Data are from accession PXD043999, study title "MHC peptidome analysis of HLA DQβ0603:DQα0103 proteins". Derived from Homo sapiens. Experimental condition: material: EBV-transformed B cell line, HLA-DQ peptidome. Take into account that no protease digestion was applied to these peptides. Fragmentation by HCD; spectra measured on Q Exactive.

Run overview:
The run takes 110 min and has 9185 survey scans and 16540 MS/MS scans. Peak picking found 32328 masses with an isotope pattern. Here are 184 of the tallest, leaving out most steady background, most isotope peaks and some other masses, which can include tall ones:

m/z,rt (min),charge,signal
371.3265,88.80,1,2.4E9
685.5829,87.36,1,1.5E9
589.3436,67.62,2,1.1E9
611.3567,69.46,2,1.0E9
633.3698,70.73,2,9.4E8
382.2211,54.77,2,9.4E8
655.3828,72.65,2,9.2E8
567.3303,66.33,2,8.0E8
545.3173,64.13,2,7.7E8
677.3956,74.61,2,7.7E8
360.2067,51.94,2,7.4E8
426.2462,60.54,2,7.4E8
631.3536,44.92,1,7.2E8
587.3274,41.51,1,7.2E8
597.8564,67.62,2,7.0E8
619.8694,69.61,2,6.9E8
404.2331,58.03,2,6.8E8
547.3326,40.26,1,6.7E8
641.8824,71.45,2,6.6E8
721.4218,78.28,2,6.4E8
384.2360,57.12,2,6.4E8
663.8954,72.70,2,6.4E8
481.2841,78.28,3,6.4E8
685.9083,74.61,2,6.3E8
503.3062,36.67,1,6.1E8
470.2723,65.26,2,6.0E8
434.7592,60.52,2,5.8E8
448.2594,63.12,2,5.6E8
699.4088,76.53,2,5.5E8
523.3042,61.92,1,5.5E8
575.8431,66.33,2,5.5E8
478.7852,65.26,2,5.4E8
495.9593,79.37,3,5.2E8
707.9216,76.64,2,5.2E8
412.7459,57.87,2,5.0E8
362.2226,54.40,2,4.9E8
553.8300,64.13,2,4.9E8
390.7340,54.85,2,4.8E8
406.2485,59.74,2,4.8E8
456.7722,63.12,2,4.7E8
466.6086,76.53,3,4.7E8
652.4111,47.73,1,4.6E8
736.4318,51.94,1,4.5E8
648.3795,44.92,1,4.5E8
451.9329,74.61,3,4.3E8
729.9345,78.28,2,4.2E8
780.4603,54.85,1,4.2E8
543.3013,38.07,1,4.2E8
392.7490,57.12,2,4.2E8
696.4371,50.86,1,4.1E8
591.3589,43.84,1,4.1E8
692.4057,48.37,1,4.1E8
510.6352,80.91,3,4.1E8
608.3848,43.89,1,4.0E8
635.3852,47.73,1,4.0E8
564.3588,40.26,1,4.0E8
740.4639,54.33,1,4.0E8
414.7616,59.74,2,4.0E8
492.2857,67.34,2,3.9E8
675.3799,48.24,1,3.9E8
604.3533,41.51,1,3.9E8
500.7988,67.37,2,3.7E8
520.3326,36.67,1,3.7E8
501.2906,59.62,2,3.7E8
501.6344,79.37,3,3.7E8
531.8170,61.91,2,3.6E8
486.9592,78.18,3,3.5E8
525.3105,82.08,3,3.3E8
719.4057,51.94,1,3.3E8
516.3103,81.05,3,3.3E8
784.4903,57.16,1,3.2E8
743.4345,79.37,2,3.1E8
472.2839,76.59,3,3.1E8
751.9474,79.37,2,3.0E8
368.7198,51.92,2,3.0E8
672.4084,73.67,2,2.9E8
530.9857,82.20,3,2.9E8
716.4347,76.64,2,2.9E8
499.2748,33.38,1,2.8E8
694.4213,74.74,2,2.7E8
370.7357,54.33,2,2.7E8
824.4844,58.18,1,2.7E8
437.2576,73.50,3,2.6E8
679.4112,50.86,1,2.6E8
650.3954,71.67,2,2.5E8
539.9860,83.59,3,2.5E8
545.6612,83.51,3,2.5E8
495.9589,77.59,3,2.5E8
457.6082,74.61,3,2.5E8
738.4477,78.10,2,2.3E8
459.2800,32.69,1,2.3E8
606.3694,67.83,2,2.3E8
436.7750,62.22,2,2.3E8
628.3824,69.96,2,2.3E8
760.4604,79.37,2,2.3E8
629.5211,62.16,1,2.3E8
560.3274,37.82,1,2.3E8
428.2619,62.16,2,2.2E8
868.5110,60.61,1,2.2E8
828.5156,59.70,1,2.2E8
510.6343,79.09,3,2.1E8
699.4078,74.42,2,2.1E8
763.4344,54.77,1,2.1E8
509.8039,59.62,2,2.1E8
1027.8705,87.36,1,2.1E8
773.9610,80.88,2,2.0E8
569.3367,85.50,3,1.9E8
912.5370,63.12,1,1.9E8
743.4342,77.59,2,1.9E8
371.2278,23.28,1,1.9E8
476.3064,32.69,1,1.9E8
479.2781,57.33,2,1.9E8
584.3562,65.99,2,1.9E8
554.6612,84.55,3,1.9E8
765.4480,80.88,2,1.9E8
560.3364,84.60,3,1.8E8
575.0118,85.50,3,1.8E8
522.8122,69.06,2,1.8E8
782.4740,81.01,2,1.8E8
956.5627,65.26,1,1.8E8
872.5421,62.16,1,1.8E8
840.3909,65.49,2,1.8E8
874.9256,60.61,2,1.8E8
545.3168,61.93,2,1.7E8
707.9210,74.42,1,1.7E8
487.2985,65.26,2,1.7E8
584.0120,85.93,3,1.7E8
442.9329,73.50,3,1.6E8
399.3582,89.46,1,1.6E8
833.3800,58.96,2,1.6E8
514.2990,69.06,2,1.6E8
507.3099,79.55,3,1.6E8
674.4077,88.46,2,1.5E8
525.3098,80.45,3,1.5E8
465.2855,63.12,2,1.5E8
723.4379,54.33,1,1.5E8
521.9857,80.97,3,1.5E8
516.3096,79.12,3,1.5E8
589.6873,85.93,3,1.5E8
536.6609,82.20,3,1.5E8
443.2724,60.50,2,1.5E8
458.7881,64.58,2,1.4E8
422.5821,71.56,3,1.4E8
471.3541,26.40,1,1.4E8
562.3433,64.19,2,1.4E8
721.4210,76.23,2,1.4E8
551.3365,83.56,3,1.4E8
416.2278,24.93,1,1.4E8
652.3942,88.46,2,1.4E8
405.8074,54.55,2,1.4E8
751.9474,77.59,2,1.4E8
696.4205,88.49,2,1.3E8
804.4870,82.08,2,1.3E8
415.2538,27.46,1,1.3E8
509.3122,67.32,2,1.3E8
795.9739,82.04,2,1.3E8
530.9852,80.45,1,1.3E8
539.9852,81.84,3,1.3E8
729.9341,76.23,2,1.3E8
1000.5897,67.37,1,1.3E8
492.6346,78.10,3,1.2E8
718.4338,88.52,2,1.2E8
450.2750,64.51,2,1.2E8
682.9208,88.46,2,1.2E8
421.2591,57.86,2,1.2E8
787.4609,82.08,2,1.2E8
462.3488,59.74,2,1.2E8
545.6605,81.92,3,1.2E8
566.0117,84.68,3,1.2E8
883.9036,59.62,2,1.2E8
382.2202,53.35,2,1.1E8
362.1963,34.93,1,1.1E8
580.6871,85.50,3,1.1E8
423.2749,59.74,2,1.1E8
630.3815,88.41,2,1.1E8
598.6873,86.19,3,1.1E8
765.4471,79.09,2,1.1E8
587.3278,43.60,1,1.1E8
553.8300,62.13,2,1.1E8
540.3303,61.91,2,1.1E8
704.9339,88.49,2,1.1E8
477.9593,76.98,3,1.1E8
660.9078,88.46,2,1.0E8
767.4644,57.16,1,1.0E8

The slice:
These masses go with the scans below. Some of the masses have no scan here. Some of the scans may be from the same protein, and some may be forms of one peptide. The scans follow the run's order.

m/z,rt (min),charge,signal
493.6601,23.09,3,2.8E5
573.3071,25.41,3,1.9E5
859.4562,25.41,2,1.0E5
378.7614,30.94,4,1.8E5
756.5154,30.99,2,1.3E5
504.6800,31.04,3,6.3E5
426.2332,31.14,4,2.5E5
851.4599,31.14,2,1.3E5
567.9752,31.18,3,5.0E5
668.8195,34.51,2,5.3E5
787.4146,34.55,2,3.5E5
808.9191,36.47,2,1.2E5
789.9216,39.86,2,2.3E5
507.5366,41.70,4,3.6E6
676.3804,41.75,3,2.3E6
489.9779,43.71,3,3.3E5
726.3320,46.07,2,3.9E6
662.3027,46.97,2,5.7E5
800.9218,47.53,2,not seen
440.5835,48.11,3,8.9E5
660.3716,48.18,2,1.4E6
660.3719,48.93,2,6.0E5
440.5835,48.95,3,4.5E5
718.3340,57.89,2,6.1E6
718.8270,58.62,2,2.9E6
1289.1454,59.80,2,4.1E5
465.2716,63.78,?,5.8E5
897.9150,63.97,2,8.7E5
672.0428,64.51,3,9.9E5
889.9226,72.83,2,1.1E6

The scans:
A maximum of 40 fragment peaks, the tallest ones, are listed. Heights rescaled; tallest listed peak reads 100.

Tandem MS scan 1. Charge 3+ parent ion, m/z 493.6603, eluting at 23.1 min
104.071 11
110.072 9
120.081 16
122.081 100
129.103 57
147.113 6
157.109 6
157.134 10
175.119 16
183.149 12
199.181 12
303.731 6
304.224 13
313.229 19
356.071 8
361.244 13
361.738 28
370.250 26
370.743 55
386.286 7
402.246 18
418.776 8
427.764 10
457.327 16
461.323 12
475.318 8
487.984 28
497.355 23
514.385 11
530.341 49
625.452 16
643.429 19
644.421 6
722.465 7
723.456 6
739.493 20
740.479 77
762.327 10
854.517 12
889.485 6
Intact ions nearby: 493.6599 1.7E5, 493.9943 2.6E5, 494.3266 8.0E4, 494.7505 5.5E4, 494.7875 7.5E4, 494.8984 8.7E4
Matched peaks: 175.119 y1 +R, 402.246 y3 +NL, 530.341 y4 +K, 643.429 y5 +L, 740.479 y6 +P, 370.743 y6^2, 854.517 y7 +N, 427.764 y7^2, 497.355 b4, 625.452 b5 +K, 313.229 b5^2, 739.493 b6 +N, 370.250 b6^2, 418.776 b7^2 +P, 475.318 b8^2 +L, 157.109 y1-H2O, 723.456 y6-NH3, 120.081 b2-NH3^2, 304.224 b5-H2O^2, 722.465 b6-NH3, 361.244 b6-H2O^2, 361.738 b6-NH3^2, 644.421 b11-NH3^2, 487.984 p-NH3^3
Best hit: RVLKKNPLKNLR, probability 0.99
From: Large ribosomal subunit protein uL4 (RPL4, P36578)

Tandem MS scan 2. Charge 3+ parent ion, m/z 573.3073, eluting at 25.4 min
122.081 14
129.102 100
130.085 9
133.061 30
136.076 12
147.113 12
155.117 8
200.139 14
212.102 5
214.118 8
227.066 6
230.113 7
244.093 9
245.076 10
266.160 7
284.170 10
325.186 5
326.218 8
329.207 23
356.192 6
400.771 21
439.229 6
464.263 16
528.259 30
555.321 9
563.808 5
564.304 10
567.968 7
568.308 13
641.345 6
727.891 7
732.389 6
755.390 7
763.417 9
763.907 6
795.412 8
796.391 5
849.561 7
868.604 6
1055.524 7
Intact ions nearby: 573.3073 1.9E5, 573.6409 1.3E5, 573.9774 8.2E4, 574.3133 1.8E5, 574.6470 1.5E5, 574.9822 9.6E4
Matched peaks: 147.113 y1 +K, 284.170 y2 +H, 528.259 y4 +PM(ox), 641.345 y5 +L, 755.390 y6 +N, 795.412 y14^2, 200.139 b2 +KA, 129.102 y1-H2O, 130.085 y1-NH3, 266.160 y2-H2O, 464.263 y4-CH4SO, 1055.524 y9-CH4SO, 212.102 int(AAS-H2O), 230.113 int(AAS), 325.186 int(NLP), 136.076 imm. Y
Best hit: KAASLKSNYNLPM(ox)HK, probability 0.98
From: Large ribosomal subunit protein uL4 (RPL4, P36578)

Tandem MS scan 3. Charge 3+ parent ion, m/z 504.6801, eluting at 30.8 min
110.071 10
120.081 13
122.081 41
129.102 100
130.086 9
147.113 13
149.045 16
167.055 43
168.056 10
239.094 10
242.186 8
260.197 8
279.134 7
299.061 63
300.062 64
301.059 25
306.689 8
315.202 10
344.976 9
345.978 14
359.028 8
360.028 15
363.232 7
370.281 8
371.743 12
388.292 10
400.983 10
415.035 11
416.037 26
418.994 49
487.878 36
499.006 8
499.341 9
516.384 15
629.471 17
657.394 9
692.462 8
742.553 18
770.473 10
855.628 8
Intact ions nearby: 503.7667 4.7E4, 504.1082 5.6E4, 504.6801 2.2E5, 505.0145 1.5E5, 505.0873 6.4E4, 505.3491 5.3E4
Matched peaks: 147.113 y1 +K, 260.197 y2 +L, 388.292 y3 +K, 516.384 y4 +K, 629.471 y5 +L, 742.553 y6 +L, 855.628 y7 +L, 692.462 y12^2, 657.394 b6, 770.473 b7 +L, 129.102 y1-H2O, 130.086 y1-NH3, 242.186 y2-H2O, 370.281 y3-H2O, 499.006 p-NH3^3, 499.341 p-NH3^3 iso1
Best hit: KTKEAVLLLKKLK, probability 0.99
From: Large ribosomal subunit protein uL4 (RPL4, P36578)

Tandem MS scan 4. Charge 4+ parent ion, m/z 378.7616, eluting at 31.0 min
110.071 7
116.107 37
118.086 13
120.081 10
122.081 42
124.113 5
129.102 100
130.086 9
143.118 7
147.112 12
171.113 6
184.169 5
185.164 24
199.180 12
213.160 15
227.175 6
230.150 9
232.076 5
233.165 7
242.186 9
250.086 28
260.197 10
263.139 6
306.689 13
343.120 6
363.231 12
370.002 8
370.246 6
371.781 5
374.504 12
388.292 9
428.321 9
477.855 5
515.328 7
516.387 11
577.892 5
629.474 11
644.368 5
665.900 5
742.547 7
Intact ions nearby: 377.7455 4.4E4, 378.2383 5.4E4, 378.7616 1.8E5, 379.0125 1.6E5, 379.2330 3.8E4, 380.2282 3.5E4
The same neutral mass as scan 3, in a different charge state and at about the same time. Shared peaks include scan 3's y1, y2, y3, y4, y5 and y6.
Matched peaks: 147.112 y1 +K, 260.197 y2 +L, 388.292 y3 +K, 516.387 y4 +K, 629.474 y5 +L, 742.547 y6 +L, 371.781 y6^2, 428.321 y7^2 +L, 477.855 y8^2 +V, 577.892 y10^2 +EA, 230.150 b2 +KT, 129.102 y1-H2O, 130.086 y1-NH3, 242.186 y2-H2O, 171.113 b3-NH3^2, 374.504 p-NH3^4
Best hit: KTKEAVLLLKKLK, probability 0.99
From: Large ribosomal subunit protein uL4 (RPL4, P36578)

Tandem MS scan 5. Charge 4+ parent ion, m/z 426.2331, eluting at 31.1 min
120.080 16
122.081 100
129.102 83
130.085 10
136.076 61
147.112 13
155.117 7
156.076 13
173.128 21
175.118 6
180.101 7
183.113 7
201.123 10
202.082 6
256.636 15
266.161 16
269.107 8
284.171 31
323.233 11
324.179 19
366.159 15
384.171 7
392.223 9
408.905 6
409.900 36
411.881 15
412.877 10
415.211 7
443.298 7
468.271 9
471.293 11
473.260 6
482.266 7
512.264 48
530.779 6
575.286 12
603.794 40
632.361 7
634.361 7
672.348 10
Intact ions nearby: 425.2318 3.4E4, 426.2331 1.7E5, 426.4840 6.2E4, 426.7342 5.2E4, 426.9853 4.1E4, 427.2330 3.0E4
Compared with scan 2, this peptide measures about 16.00 Da lighter. Recurring here: that scan's y1 and y2. Moved by the same mass: scan 2's y4 to 512.264.
Matched peaks: 147.112 y1 +K, 284.171 y2 +H, 415.211 y3 +M, 512.264 y4 +P, 256.636 y4^2, 471.293 b5, 482.266 b9^2, 129.102 y1-H2O, 130.085 y1-NH3, 266.161 y2-H2O, 183.113 b2-NH3, 392.223 b8-NH3^2, 473.260 b9-H2O^2, 530.779 b10-NH3^2, 443.298 a5, 366.159 int(PMH), 136.076 imm. Y
Best hit: KAASLKSNYNLPMHK, probability 0.90
From: Large ribosomal subunit protein uL4 (RPL4, P36578)

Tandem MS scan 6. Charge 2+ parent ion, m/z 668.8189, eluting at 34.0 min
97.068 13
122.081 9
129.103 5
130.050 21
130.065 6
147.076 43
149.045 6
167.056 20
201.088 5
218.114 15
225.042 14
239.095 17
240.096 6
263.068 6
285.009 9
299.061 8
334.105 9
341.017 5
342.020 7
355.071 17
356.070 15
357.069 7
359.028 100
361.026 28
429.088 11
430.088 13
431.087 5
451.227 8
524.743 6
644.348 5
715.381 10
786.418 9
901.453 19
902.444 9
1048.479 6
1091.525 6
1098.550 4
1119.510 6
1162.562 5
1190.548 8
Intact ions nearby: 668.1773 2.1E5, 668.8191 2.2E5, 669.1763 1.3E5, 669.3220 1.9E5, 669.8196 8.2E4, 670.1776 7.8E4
Matched peaks: 147.076 y1 +Q, 218.114 y2 +A, 644.348 b5, 715.381 b6 +A, 786.418 b7 +A, 901.453 b8 +D, 451.227 b8^2, 1048.479 b9 +M(ox), 524.743 b9^2, 1119.510 b10 +A, 1190.548 b11 +A, 130.050 y1-NH3, 201.088 y2-NH3, 1091.525 a10, 1162.562 a11, 334.105 int(ADM(ox))
Best hit: LRSWTAADM(ox)AAQ, probability 0.99
From: HLA class I histocompatibility antigen, A alpha chain (HLA-A, P04439) (or a close relative)

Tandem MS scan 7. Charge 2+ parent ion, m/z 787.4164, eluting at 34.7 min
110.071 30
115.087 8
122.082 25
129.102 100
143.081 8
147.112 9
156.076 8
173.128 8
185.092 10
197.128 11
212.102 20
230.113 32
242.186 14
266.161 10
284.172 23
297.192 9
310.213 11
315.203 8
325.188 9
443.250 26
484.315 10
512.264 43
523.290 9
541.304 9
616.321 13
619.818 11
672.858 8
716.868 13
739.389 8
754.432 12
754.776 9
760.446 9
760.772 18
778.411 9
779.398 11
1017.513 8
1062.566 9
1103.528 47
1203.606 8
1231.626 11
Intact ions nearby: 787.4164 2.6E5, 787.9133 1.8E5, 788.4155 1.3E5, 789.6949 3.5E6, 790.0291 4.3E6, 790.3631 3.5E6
Against scan 5, this peptide measures about 128.09 Da lighter. Shared peaks include that scan's y1, y2 and y4.
Matched peaks: 147.112 y1 +K, 284.172 y2 +H, 512.264 y4 +PM, 739.389 y6 +NL, 1103.528 y9 +SNY, 1231.626 y10 +K, 616.321 y10^2, 672.858 y11^2 +L, 143.081 b2 +AA, 230.113 b3 +S, 1062.566 b10, 129.102 y1-H2O, 266.161 y2-H2O, 212.102 b3-H2O, 325.188 b4-H2O, 541.304 b6-NH3, 115.087 a2, 778.411 p-H2O^2, 242.186 int(LK), 110.071 imm. H
Best hit: AASLKSNYNLPMHK, probability 0.90
From: Large ribosomal subunit protein uL4 (RPL4, P36578)

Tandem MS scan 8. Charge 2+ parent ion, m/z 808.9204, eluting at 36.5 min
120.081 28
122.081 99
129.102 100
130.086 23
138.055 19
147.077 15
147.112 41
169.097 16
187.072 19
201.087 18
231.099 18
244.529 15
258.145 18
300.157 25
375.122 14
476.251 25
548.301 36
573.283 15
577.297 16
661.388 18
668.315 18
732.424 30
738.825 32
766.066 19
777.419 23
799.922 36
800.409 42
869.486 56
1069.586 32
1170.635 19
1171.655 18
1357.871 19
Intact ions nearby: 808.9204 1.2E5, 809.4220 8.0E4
Matched peaks: 147.112 y1 +K, 548.301 y5, 661.388 y6 +I, 732.424 y7 +A, 869.486 y8 +H, 1069.586 y10 +TV, 1170.635 y11 +T, 187.072 b2 +EG, 300.157 b3 +L, 129.102 y1-H2O, 130.086 y1-NH3, 258.145 y2-NH3, 799.922 p-H2O^2, 800.409 p-NH3^2
Best hit: EGLM(ox)TTVHAITATQK, probability 0.99
From: Glyceraldehyde-3-phosphate dehydrogenase (GAPDH, P04406)

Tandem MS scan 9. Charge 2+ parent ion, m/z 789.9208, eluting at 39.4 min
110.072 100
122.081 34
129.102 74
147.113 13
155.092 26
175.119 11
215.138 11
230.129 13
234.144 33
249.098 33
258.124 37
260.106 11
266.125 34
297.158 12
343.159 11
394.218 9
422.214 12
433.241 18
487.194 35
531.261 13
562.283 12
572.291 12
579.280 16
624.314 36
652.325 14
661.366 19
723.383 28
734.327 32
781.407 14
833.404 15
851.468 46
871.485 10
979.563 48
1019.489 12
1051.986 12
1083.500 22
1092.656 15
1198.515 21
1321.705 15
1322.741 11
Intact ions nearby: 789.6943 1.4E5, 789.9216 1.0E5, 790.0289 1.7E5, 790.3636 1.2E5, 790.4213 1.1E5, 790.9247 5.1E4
Matched peaks: 175.119 y1 +R, 624.314 y5, 723.383 y6 +V, 851.468 y7 +K, 979.563 y8 +K, 1092.656 y9 +I, 1321.705 y11 +ND, 661.366 y11^2, 258.124 b2 +AW, 487.194 b4 +ND, 230.129 a2, 781.407 p-NH3^2, 343.159 int(NDI)
Best hit: AWNDIKKVYASQR, probability 0.99
From: Large ribosomal subunit protein uL4 (RPL4, P36578)
Likely co-fragmented peptide: HQGVM(ox)VGMGQKDSYVGDEAQSK, charge 3, m/z 789.69; its peaks: 147.113 y1, 234.144 y2, 266.125 b2, 422.214 b4, 433.241 y4, 562.283 y5, 833.404 y8, 1083.500 y10

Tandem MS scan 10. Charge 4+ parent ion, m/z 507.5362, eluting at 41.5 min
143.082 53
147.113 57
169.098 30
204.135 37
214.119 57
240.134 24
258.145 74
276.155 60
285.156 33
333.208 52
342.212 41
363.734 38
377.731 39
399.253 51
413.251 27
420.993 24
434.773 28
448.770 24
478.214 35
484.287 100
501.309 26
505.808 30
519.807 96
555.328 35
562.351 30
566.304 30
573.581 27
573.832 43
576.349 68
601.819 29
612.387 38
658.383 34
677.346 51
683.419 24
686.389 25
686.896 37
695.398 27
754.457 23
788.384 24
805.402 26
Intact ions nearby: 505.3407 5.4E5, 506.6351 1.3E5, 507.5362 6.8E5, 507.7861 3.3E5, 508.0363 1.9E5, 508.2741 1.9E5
Matched peaks: 147.113 y1 +K, 276.155 y2 +E, 478.214 y4 +SD, 677.346 y6 +AK, 805.402 y7 +Q, 566.304 y11^2, 601.819 y12^2 +A, 484.287 b4, 612.387 b5 +K, 683.419 b6 +A, 342.212 b6^2, 754.457 b7 +A, 377.731 b7^2, 413.251 b8^2 +A, 448.770 b9^2 +A, 519.807 b11^2 +AA, 555.328 b12^2 +A, 258.145 y2-H2O, 788.384 y7-NH3, 333.208 b6-H2O^2, 143.082 int(AA), 214.119 int(AAA), 285.156 int(AAAA)
Best hit: LRVDKAAAAAAALQAKSDEK, probability 0.99
From: Large ribosomal subunit protein uL4 (RPL4, P36578)

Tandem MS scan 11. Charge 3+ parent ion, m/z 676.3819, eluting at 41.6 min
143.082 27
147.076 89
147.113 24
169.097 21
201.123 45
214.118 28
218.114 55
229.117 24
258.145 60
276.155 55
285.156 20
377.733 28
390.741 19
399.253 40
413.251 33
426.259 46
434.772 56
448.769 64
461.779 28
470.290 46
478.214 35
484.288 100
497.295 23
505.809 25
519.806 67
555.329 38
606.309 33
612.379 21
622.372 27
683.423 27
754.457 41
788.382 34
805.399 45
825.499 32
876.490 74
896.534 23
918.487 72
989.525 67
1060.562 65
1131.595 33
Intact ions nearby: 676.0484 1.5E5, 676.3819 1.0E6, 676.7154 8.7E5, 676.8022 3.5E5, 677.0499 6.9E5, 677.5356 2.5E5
The same neutral mass as scan 10, at another charge and at about the same time. Recurring here: scan 10's b8^2, b9^2, b11^2, b12^2, y1, y2, y4 and y7.
Matched peaks: 147.113 y1 +K, 276.155 y2 +E, 478.214 y4 +SD, 606.309 y5 +K, 805.399 y7 +QA, 918.487 y8 +L, 989.525 y9 +A, 1060.562 y10 +A, 1131.595 y11 +A, 484.288 b4, 612.379 b5 +K, 683.423 b6 +A, 754.457 b7 +A, 377.733 b7^2, 825.499 b8 +A, 413.251 b8^2, 896.534 b9 +A, 448.769 b9^2, 519.806 b11^2 +AA, 555.329 b12^2 +A, 876.490 b18^2, 258.145 y2-H2O, 788.382 y7-NH3, 143.082 int(AA), 214.118 int(AAA), 285.156 int(AAAA)
Best hit: LRVDKAAAAAAALQAKSDEK, probability 0.99
From: Large ribosomal subunit protein uL4 (RPL4, P36578)

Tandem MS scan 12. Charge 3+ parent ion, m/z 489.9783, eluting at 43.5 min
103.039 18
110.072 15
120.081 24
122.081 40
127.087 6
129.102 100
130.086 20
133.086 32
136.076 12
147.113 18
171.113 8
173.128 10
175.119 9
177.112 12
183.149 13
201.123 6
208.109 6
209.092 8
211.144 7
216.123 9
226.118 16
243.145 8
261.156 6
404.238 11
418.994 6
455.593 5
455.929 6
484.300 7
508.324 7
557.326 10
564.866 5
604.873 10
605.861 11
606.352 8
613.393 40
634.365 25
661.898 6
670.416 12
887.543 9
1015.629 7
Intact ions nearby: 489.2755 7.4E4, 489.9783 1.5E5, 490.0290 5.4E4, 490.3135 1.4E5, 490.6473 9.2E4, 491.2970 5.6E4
Matched peaks: 147.113 y1 +K, 887.543 y7, 1015.629 y8 +K, 508.324 y8^2, 564.866 y9^2 +L, 613.393 y10^2 +P, 670.416 y11^2 +N, 243.145 b2 +KN, 604.873 b10^2, 129.102 y1-H2O, 130.086 y1-NH3, 661.898 y11-NH3^2, 226.118 b2-NH3, 484.300 p-NH3^3
Best hit: KNPLKNLRIMLK, probability 0.99
From: Large ribosomal subunit protein uL4 (RPL4, P36578)

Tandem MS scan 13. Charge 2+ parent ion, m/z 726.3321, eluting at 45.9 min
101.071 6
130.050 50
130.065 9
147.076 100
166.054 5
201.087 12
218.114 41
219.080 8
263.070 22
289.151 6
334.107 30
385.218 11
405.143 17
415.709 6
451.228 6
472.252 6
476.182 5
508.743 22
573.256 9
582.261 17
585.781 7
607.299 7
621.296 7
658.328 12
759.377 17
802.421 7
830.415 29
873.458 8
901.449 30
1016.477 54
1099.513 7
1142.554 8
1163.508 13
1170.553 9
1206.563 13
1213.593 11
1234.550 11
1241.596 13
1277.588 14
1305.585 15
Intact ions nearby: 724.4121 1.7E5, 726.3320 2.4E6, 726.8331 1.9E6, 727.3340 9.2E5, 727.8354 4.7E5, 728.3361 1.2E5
Relative to scan 6, this peptide measures about 115.03 Da heavier. Recurring here: that scan's y1 and y2. Shifted by that mass, divided by the ion's charge: scan 6's b5 to 759.377 (b6 here), b6 to 830.415 (b7 here), b7 to 901.449 (b8 here), b8 to 1016.477 (b9 here), b8^2 to 508.743 (b9^2 here).
Matched peaks: 147.076 y1 +Q, 218.114 y2 +A, 289.151 y3 +A, 385.218 b3 +DLR, 472.252 b4 +S, 658.328 b5 +W, 759.377 b6 +T, 830.415 b7 +A, 415.709 b7^2, 901.449 b8 +A, 451.228 b8^2, 1016.477 b9 +D, 508.743 b9^2, 1163.508 b10 +M(ox), 582.261 b10^2, 1234.550 b11 +A, 1305.585 b12 +A, 130.050 y1-NH3, 201.087 y2-NH3, 1099.513 b10-CH4SO, 573.256 b10-H2O^2, 1170.553 b11-CH4SO, 1241.596 b12-CH4SO, 802.421 a7, 873.458 a8, 1206.563 a11, 1277.588 a12, 219.080 int(M(ox)A), 263.070 int(DM(ox)), 334.107 int(ADM(ox)), 405.143 int(AADM(ox)), 101.071 imm. Q
Best hit: DLRSWTAADM(ox)AAQ, probability 0.99
From: HLA class I histocompatibility antigen, A alpha chain (HLA-A, P04439) (or a close relative)

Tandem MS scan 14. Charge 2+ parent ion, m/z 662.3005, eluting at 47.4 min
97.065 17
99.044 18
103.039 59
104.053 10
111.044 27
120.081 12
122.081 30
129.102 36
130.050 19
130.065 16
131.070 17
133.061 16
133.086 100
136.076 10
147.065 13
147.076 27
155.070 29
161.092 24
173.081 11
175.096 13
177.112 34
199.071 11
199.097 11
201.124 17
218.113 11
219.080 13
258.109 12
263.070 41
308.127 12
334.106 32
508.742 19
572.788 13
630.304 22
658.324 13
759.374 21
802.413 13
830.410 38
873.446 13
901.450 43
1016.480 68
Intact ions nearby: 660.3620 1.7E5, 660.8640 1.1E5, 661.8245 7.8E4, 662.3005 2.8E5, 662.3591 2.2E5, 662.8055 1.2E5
Relative to scan 13, the neutral mass is about 128.06 Da lighter. The peaks in common include scan 13's b5, b6, b7, b8, b9 and b9^2. Shifted by that mass: that scan's y3 to 161.092 (y2 here).
Matched peaks: 161.092 y2 +AA, 308.127 y3 +M(ox), 658.324 b5, 759.374 b6 +T, 830.410 b7 +A, 901.450 b8 +A, 1016.480 b9 +D, 508.742 b9^2, 201.124 a2, 630.304 p-CH4SO^2, 258.109 int(AAD), 334.106 int(ADM(ox)), 104.053 imm. M
Best hit: DLRSWTAADM(ox)AA, probability 0.98
From: HLA class I histocompatibility antigen, A alpha chain (HLA-A, P04439) (or a close relative)

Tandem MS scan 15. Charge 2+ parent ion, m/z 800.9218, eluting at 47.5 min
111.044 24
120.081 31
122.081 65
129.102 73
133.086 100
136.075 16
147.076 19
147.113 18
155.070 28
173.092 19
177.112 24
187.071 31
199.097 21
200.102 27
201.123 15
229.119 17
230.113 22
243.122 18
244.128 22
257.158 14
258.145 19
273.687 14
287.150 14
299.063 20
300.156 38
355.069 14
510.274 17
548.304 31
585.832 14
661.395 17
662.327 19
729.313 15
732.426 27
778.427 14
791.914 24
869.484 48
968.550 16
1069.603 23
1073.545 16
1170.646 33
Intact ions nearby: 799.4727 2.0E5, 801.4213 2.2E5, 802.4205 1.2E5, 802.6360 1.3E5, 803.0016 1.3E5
Relative to scan 8, this peptide measures about 16.00 Da lighter. Shared peaks include scan 8's b3, y1, y5, y6, y7, y8, y10 and y11.
Matched peaks: 147.113 y1 +K, 548.304 y5, 661.395 y6 +I, 732.426 y7 +A, 869.484 y8 +H, 968.550 y9 +V, 1069.603 y10 +T, 1170.646 y11 +T, 585.832 y11^2, 187.071 b2 +EG, 300.156 b3 +L, 129.102 y1-H2O, 258.145 y2-NH3, 791.914 p-H2O^2
Best hit: EGLMTTVHAITATQK, probability 0.99
From: Glyceraldehyde-3-phosphate dehydrogenase (GAPDH, P04406)

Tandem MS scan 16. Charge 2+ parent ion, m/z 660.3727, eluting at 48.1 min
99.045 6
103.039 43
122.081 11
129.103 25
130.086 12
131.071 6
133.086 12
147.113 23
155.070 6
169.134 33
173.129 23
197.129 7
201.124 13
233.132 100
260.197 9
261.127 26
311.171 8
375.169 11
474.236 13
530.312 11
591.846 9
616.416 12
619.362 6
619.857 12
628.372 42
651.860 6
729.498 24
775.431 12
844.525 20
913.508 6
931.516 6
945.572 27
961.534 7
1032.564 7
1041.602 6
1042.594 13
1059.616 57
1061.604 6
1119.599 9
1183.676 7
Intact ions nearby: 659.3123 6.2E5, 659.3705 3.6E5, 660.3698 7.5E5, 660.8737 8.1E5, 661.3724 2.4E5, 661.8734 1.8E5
Matched peaks: 147.113 y1 +K, 260.197 y2 +L, 616.416 y5 +SRI, 729.498 y6 +L, 844.525 y7 +D, 945.572 y8 +T, 1059.616 y9 +N, 530.312 y9^2, 261.127 b2 +M(ox)I, 375.169 b3 +N, 474.236 b8^2, 129.103 y1-H2O, 130.086 y1-NH3, 1041.602 y9-H2O, 1042.594 y9-NH3, 197.129 b2-CH4SO, 311.171 b3-CH4SO, 233.132 a2, 628.372 p-CH4SO^2, 651.860 p-NH3^2, 173.129 int(LS-CO), 201.124 int(LS)
Best hit: M(ox)INTDLSRILK, probability 0.99
From: Large ribosomal subunit protein uL4 (RPL4, P36578)

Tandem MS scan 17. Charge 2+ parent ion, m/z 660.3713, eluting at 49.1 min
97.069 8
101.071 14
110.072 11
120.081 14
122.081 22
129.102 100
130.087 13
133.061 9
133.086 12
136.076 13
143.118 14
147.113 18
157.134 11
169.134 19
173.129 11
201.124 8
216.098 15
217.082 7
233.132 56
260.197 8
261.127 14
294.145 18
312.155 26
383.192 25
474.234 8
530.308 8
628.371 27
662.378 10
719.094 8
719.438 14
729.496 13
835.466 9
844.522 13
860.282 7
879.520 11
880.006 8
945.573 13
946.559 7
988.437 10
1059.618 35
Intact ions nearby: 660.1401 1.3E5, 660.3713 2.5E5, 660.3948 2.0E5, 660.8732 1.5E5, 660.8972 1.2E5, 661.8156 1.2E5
Same precursor as scan 16. The peaks in common include that scan's b8^2, y1, y2, y6, y7, y8, y9 and y9^2.
Matched peaks: 147.113 y1 +K, 260.197 y2 +L, 729.496 y6, 844.522 y7 +D, 945.573 y8 +T, 1059.618 y9 +N, 530.308 y9^2, 261.127 b2 +M(ox)I, 474.234 b8^2, 129.102 y1-H2O, 130.087 y1-NH3, 233.132 a2, 628.371 p-CH4SO^2
Best hit: M(ox)INTDLSRILK, probability 0.99
From: Large ribosomal subunit protein uL4 (RPL4, P36578)

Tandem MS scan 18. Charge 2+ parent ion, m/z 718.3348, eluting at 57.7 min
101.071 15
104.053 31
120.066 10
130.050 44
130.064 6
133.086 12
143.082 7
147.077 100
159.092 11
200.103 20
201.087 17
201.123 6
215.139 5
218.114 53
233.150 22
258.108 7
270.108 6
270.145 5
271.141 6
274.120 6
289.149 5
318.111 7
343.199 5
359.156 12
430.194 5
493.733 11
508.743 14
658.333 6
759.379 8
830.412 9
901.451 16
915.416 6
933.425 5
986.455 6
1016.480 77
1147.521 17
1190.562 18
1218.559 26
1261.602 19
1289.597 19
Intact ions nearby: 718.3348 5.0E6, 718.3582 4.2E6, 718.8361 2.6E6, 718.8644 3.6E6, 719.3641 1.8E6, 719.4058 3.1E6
Against scan 13, the neutral mass is about 15.99 Da lighter. The peaks in common include that scan's b6, b7, b8, b9, b9^2, y1, y2 and y3. Shifted by that mass: scan 13's b10 to 1147.521, b11 to 1218.559, b12 to 1289.597.
Matched peaks: 147.077 y1 +Q, 218.114 y2 +A, 289.149 y3 +A, 658.333 b5, 759.379 b6 +T, 830.412 b7 +A, 901.451 b8 +A, 1016.480 b9 +D, 508.743 b9^2, 1147.521 b10 +M, 1218.559 b11 +A, 1289.597 b12 +A, 130.050 y1-NH3, 200.103 y2-H2O, 201.087 y2-NH3, 271.141 y3-H2O, 201.123 a2, 1190.562 a11, 1261.602 a12, 143.082 int(AA), 258.108 int(AAD), 274.120 int(SW), 318.111 int(ADM), 359.156 int(TAAD), 101.071 imm. Q, 104.053 imm. M, 159.092 imm. W
Best hit: DLRSWTAADMAAQ, probability 0.99
From: HLA class I histocompatibility antigen, A alpha chain (HLA-A, P04439) (or a close relative)

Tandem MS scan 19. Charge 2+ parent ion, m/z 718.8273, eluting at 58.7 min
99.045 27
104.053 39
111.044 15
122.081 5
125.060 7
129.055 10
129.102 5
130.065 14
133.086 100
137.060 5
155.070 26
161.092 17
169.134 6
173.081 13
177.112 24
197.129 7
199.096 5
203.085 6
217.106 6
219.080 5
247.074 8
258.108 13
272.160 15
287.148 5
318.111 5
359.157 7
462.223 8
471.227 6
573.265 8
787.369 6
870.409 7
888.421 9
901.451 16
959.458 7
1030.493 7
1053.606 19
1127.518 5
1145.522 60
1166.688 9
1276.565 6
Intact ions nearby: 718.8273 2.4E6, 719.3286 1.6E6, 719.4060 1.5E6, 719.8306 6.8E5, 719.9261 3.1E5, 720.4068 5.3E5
Matched peaks: 161.092 y2 +AA, 787.369 b6, 888.421 b7 +T, 959.458 b8 +A, 1030.493 b9 +A, 1145.522 b10 +D, 573.265 b10^2, 1276.565 b11 +M, 870.409 b7-H2O, 471.227 b8-H2O^2, 1127.518 b10-H2O, 258.108 int(AAD), 318.111 int(ADM), 359.157 int(TAAD), 104.053 imm. M
Best hit: EDLRSWTAADMAA, probability 0.99
From: HLA class I histocompatibility antigen, A alpha chain (HLA-A, P04439) (or a close relative)

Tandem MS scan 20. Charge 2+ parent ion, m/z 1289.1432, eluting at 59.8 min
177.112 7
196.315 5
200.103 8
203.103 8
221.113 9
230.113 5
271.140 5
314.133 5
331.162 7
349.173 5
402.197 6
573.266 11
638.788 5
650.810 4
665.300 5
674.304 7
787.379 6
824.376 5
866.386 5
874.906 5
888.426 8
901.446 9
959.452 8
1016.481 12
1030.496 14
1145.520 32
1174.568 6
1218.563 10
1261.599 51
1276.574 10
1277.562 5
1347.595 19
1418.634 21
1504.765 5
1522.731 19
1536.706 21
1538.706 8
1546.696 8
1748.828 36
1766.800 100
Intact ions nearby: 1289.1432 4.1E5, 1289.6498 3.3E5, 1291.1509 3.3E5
Relative to scan 19, the neutral mass is about 1140.63 Da heavier. Shared peaks include scan 19's b6, b7, b8, b9, b10 and b11.
Matched peaks: 787.379 b6, 888.426 b7 +T, 959.452 b8 +A, 1030.496 b9 +A, 1145.520 b10 +D, 1276.574 b11 +M, 638.788 b11^2, 1347.595 b12 +A, 674.304 b12^2, 1418.634 b13 +A, 1546.696 b14 +Q, 665.300 b12-H2O^2, 271.140 int(AAQ)
Best hit: EDLRSWTAADMAAQITKRKWEA, probability 0.90
From: HLA class I histocompatibility antigen, A alpha chain (HLA-A, P04439) (or a close relative)

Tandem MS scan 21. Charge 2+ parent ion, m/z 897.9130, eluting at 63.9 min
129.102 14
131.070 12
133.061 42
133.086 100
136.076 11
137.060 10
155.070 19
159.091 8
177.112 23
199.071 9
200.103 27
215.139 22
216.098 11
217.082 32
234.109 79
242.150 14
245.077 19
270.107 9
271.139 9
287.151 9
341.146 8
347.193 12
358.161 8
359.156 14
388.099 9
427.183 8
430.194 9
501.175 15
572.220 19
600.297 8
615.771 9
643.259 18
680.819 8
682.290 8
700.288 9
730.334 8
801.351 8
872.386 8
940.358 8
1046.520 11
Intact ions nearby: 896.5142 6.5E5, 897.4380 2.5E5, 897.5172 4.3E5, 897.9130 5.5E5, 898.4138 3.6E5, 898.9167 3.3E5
Matched peaks: 234.109 y2 +QS, 245.077 b2 +ED, 358.161 b3 +L, 730.334 b6 +DRT, 216.098 y2-H2O, 217.082 a2
Best hit: EDLDRTGPLSM(ox)TTQQS, probability 0.80; or another sequence or form, probability 0.20
From: CD44 antigen (CD44, P16070), if the peptide is right

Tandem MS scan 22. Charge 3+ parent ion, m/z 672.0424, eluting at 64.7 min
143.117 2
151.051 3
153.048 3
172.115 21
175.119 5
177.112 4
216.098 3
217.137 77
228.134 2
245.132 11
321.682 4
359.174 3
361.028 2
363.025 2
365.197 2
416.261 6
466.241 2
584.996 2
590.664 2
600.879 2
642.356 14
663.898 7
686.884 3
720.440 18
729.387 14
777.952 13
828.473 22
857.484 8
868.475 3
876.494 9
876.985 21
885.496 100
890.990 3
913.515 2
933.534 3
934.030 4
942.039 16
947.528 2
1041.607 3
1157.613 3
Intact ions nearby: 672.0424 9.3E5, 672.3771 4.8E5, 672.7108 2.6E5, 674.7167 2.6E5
Matched peaks: 175.119 y1 +R, 416.261 y3 +IQ, 642.356 y5 +PE, 321.682 y5^2, 729.387 y6 +S, 365.197 y6^2, 857.484 y7 +K, 663.898 y11^2, 720.440 y12^2 +L, 777.952 y13^2 +D, 828.473 y14^2 +T, 885.496 y15^2 +N, 590.664 y15^3, 942.039 y16^2 +I, 245.132 b2 +MI, 359.174 b3 +N, 466.241 b8^2, 686.884 b12^2, 876.494 y15-H2O^2, 876.985 y15-NH3^2, 217.137 a2, 216.098 int(NT), 228.134 int(IN)
Best hit: MINTDLSRILKSPEIQR, probability 0.99
From: Large ribosomal subunit protein uL4 (RPL4, P36578)

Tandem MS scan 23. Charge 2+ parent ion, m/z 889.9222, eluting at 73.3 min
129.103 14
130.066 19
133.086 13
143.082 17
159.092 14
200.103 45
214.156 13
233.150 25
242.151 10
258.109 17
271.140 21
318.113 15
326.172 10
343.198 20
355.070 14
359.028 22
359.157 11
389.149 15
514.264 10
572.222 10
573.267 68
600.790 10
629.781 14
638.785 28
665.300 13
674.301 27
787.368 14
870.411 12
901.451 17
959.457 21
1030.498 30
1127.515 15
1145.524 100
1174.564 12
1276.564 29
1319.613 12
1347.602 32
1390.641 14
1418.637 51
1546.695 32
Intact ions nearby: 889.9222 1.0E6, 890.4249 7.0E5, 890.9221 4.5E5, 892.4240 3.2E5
Against scan 19, this peptide measures about 342.19 Da heavier. Shared peaks include that scan's b6, b8, b9, b10, b10^2 and b11.
Matched peaks: 233.150 y2 +IT, 514.264 b4, 787.368 b6 +SW, 959.457 b8 +TA, 1030.498 b9 +A, 1145.524 b10 +D, 573.267 b10^2, 1276.564 b11 +M, 638.785 b11^2, 1347.602 b12 +A, 674.301 b12^2, 1418.637 b13 +A, 1546.695 b14 +Q, 343.198 y3-H2O, 870.411 b7-H2O, 1127.515 b10-H2O, 629.781 b11-H2O^2, 665.300 b12-H2O^2, 1319.613 a12, 1390.641 a13, 143.082 int(AA), 200.103 int(AQ), 214.156 int(QI-CO), 242.151 int(QI), 258.109 int(AAD), 271.140 int(AAQ), 318.113 int(ADM), 359.157 int(TAAD), 389.149 int(AADM), 159.092 imm. W
Best hit: EDLRSWTAADMAAQIT, probability 0.99
From: HLA class I histocompatibility antigen, A alpha chain (HLA-A, P04439) (or a close relative)

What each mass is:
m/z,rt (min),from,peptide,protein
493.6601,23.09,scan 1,RVLKKNPLKNLR,RPL4
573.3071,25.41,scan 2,KAASLKSNYNLPM(ox)HK,RPL4
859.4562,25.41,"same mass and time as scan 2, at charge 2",KAASLKSNYNLPM(ox)HK,RPL4
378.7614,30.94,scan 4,KTKEAVLLLKKLK,RPL4
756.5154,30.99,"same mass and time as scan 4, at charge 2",KTKEAVLLLKKLK,RPL4
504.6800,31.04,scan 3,KTKEAVLLLKKLK,RPL4
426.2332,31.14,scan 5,KAASLKSNYNLPMHK,RPL4
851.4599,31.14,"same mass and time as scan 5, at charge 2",KAASLKSNYNLPMHK,RPL4
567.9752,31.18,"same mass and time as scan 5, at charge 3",KAASLKSNYNLPMHK,RPL4
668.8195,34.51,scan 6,LRSWTAADM(ox)AAQ,HLA-A (or a close relative)
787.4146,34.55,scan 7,AASLKSNYNLPMHK,RPL4
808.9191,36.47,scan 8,EGLM(ox)TTVHAITATQK,GAPDH
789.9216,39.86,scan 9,AWNDIKKVYASQR,RPL4
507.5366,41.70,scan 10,LRVDKAAAAAAALQAKSDEK,RPL4
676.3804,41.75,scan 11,LRVDKAAAAAAALQAKSDEK,RPL4
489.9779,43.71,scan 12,KNPLKNLRIMLK,RPL4
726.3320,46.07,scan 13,DLRSWTAADM(ox)AAQ,HLA-A (or a close relative)
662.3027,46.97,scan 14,DLRSWTAADM(ox)AA,HLA-A (or a close relative)
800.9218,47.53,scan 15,EGLMTTVHAITATQK,GAPDH
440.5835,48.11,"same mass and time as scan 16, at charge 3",M(ox)INTDLSRILK,RPL4
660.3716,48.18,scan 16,M(ox)INTDLSRILK,RPL4
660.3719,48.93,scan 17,M(ox)INTDLSRILK,RPL4
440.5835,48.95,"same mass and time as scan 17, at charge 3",M(ox)INTDLSRILK,RPL4
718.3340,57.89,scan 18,DLRSWTAADMAAQ,HLA-A (or a close relative)
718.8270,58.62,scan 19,EDLRSWTAADMAA,HLA-A (or a close relative)
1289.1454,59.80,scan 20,EDLRSWTAADMAAQITKRKWEA,HLA-A (or a close relative)
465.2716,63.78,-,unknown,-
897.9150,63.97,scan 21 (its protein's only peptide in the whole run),EDLDRTGPLSM(ox)TTQQS (uncertain),"CD44, if the peptide is right (rests on one peptide)"
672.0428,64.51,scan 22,MINTDLSRILKSPEIQR,RPL4
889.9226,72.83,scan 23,EDLRSWTAADMAAQIT,HLA-A (or a close relative)

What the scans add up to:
- Scans 1, 2, 3, 4, 5, 7, 9, 10, 11, 12, 16, 17 and 22: 9 peptides of Large ribosomal subunit protein uL4 (RPL4, P36578). These scans cover residues 163-188, 269-300, 312-327 and 349-368 of its 427 residues.
- Scans 6, 13, 14, 18, 19, 20 and 23: 6 peptides of HLA class I histocompatibility antigen, A alpha chain (HLA-A, P04439). These scans cover residues 152-173 of its 365 residues. Each could also come from a close relative.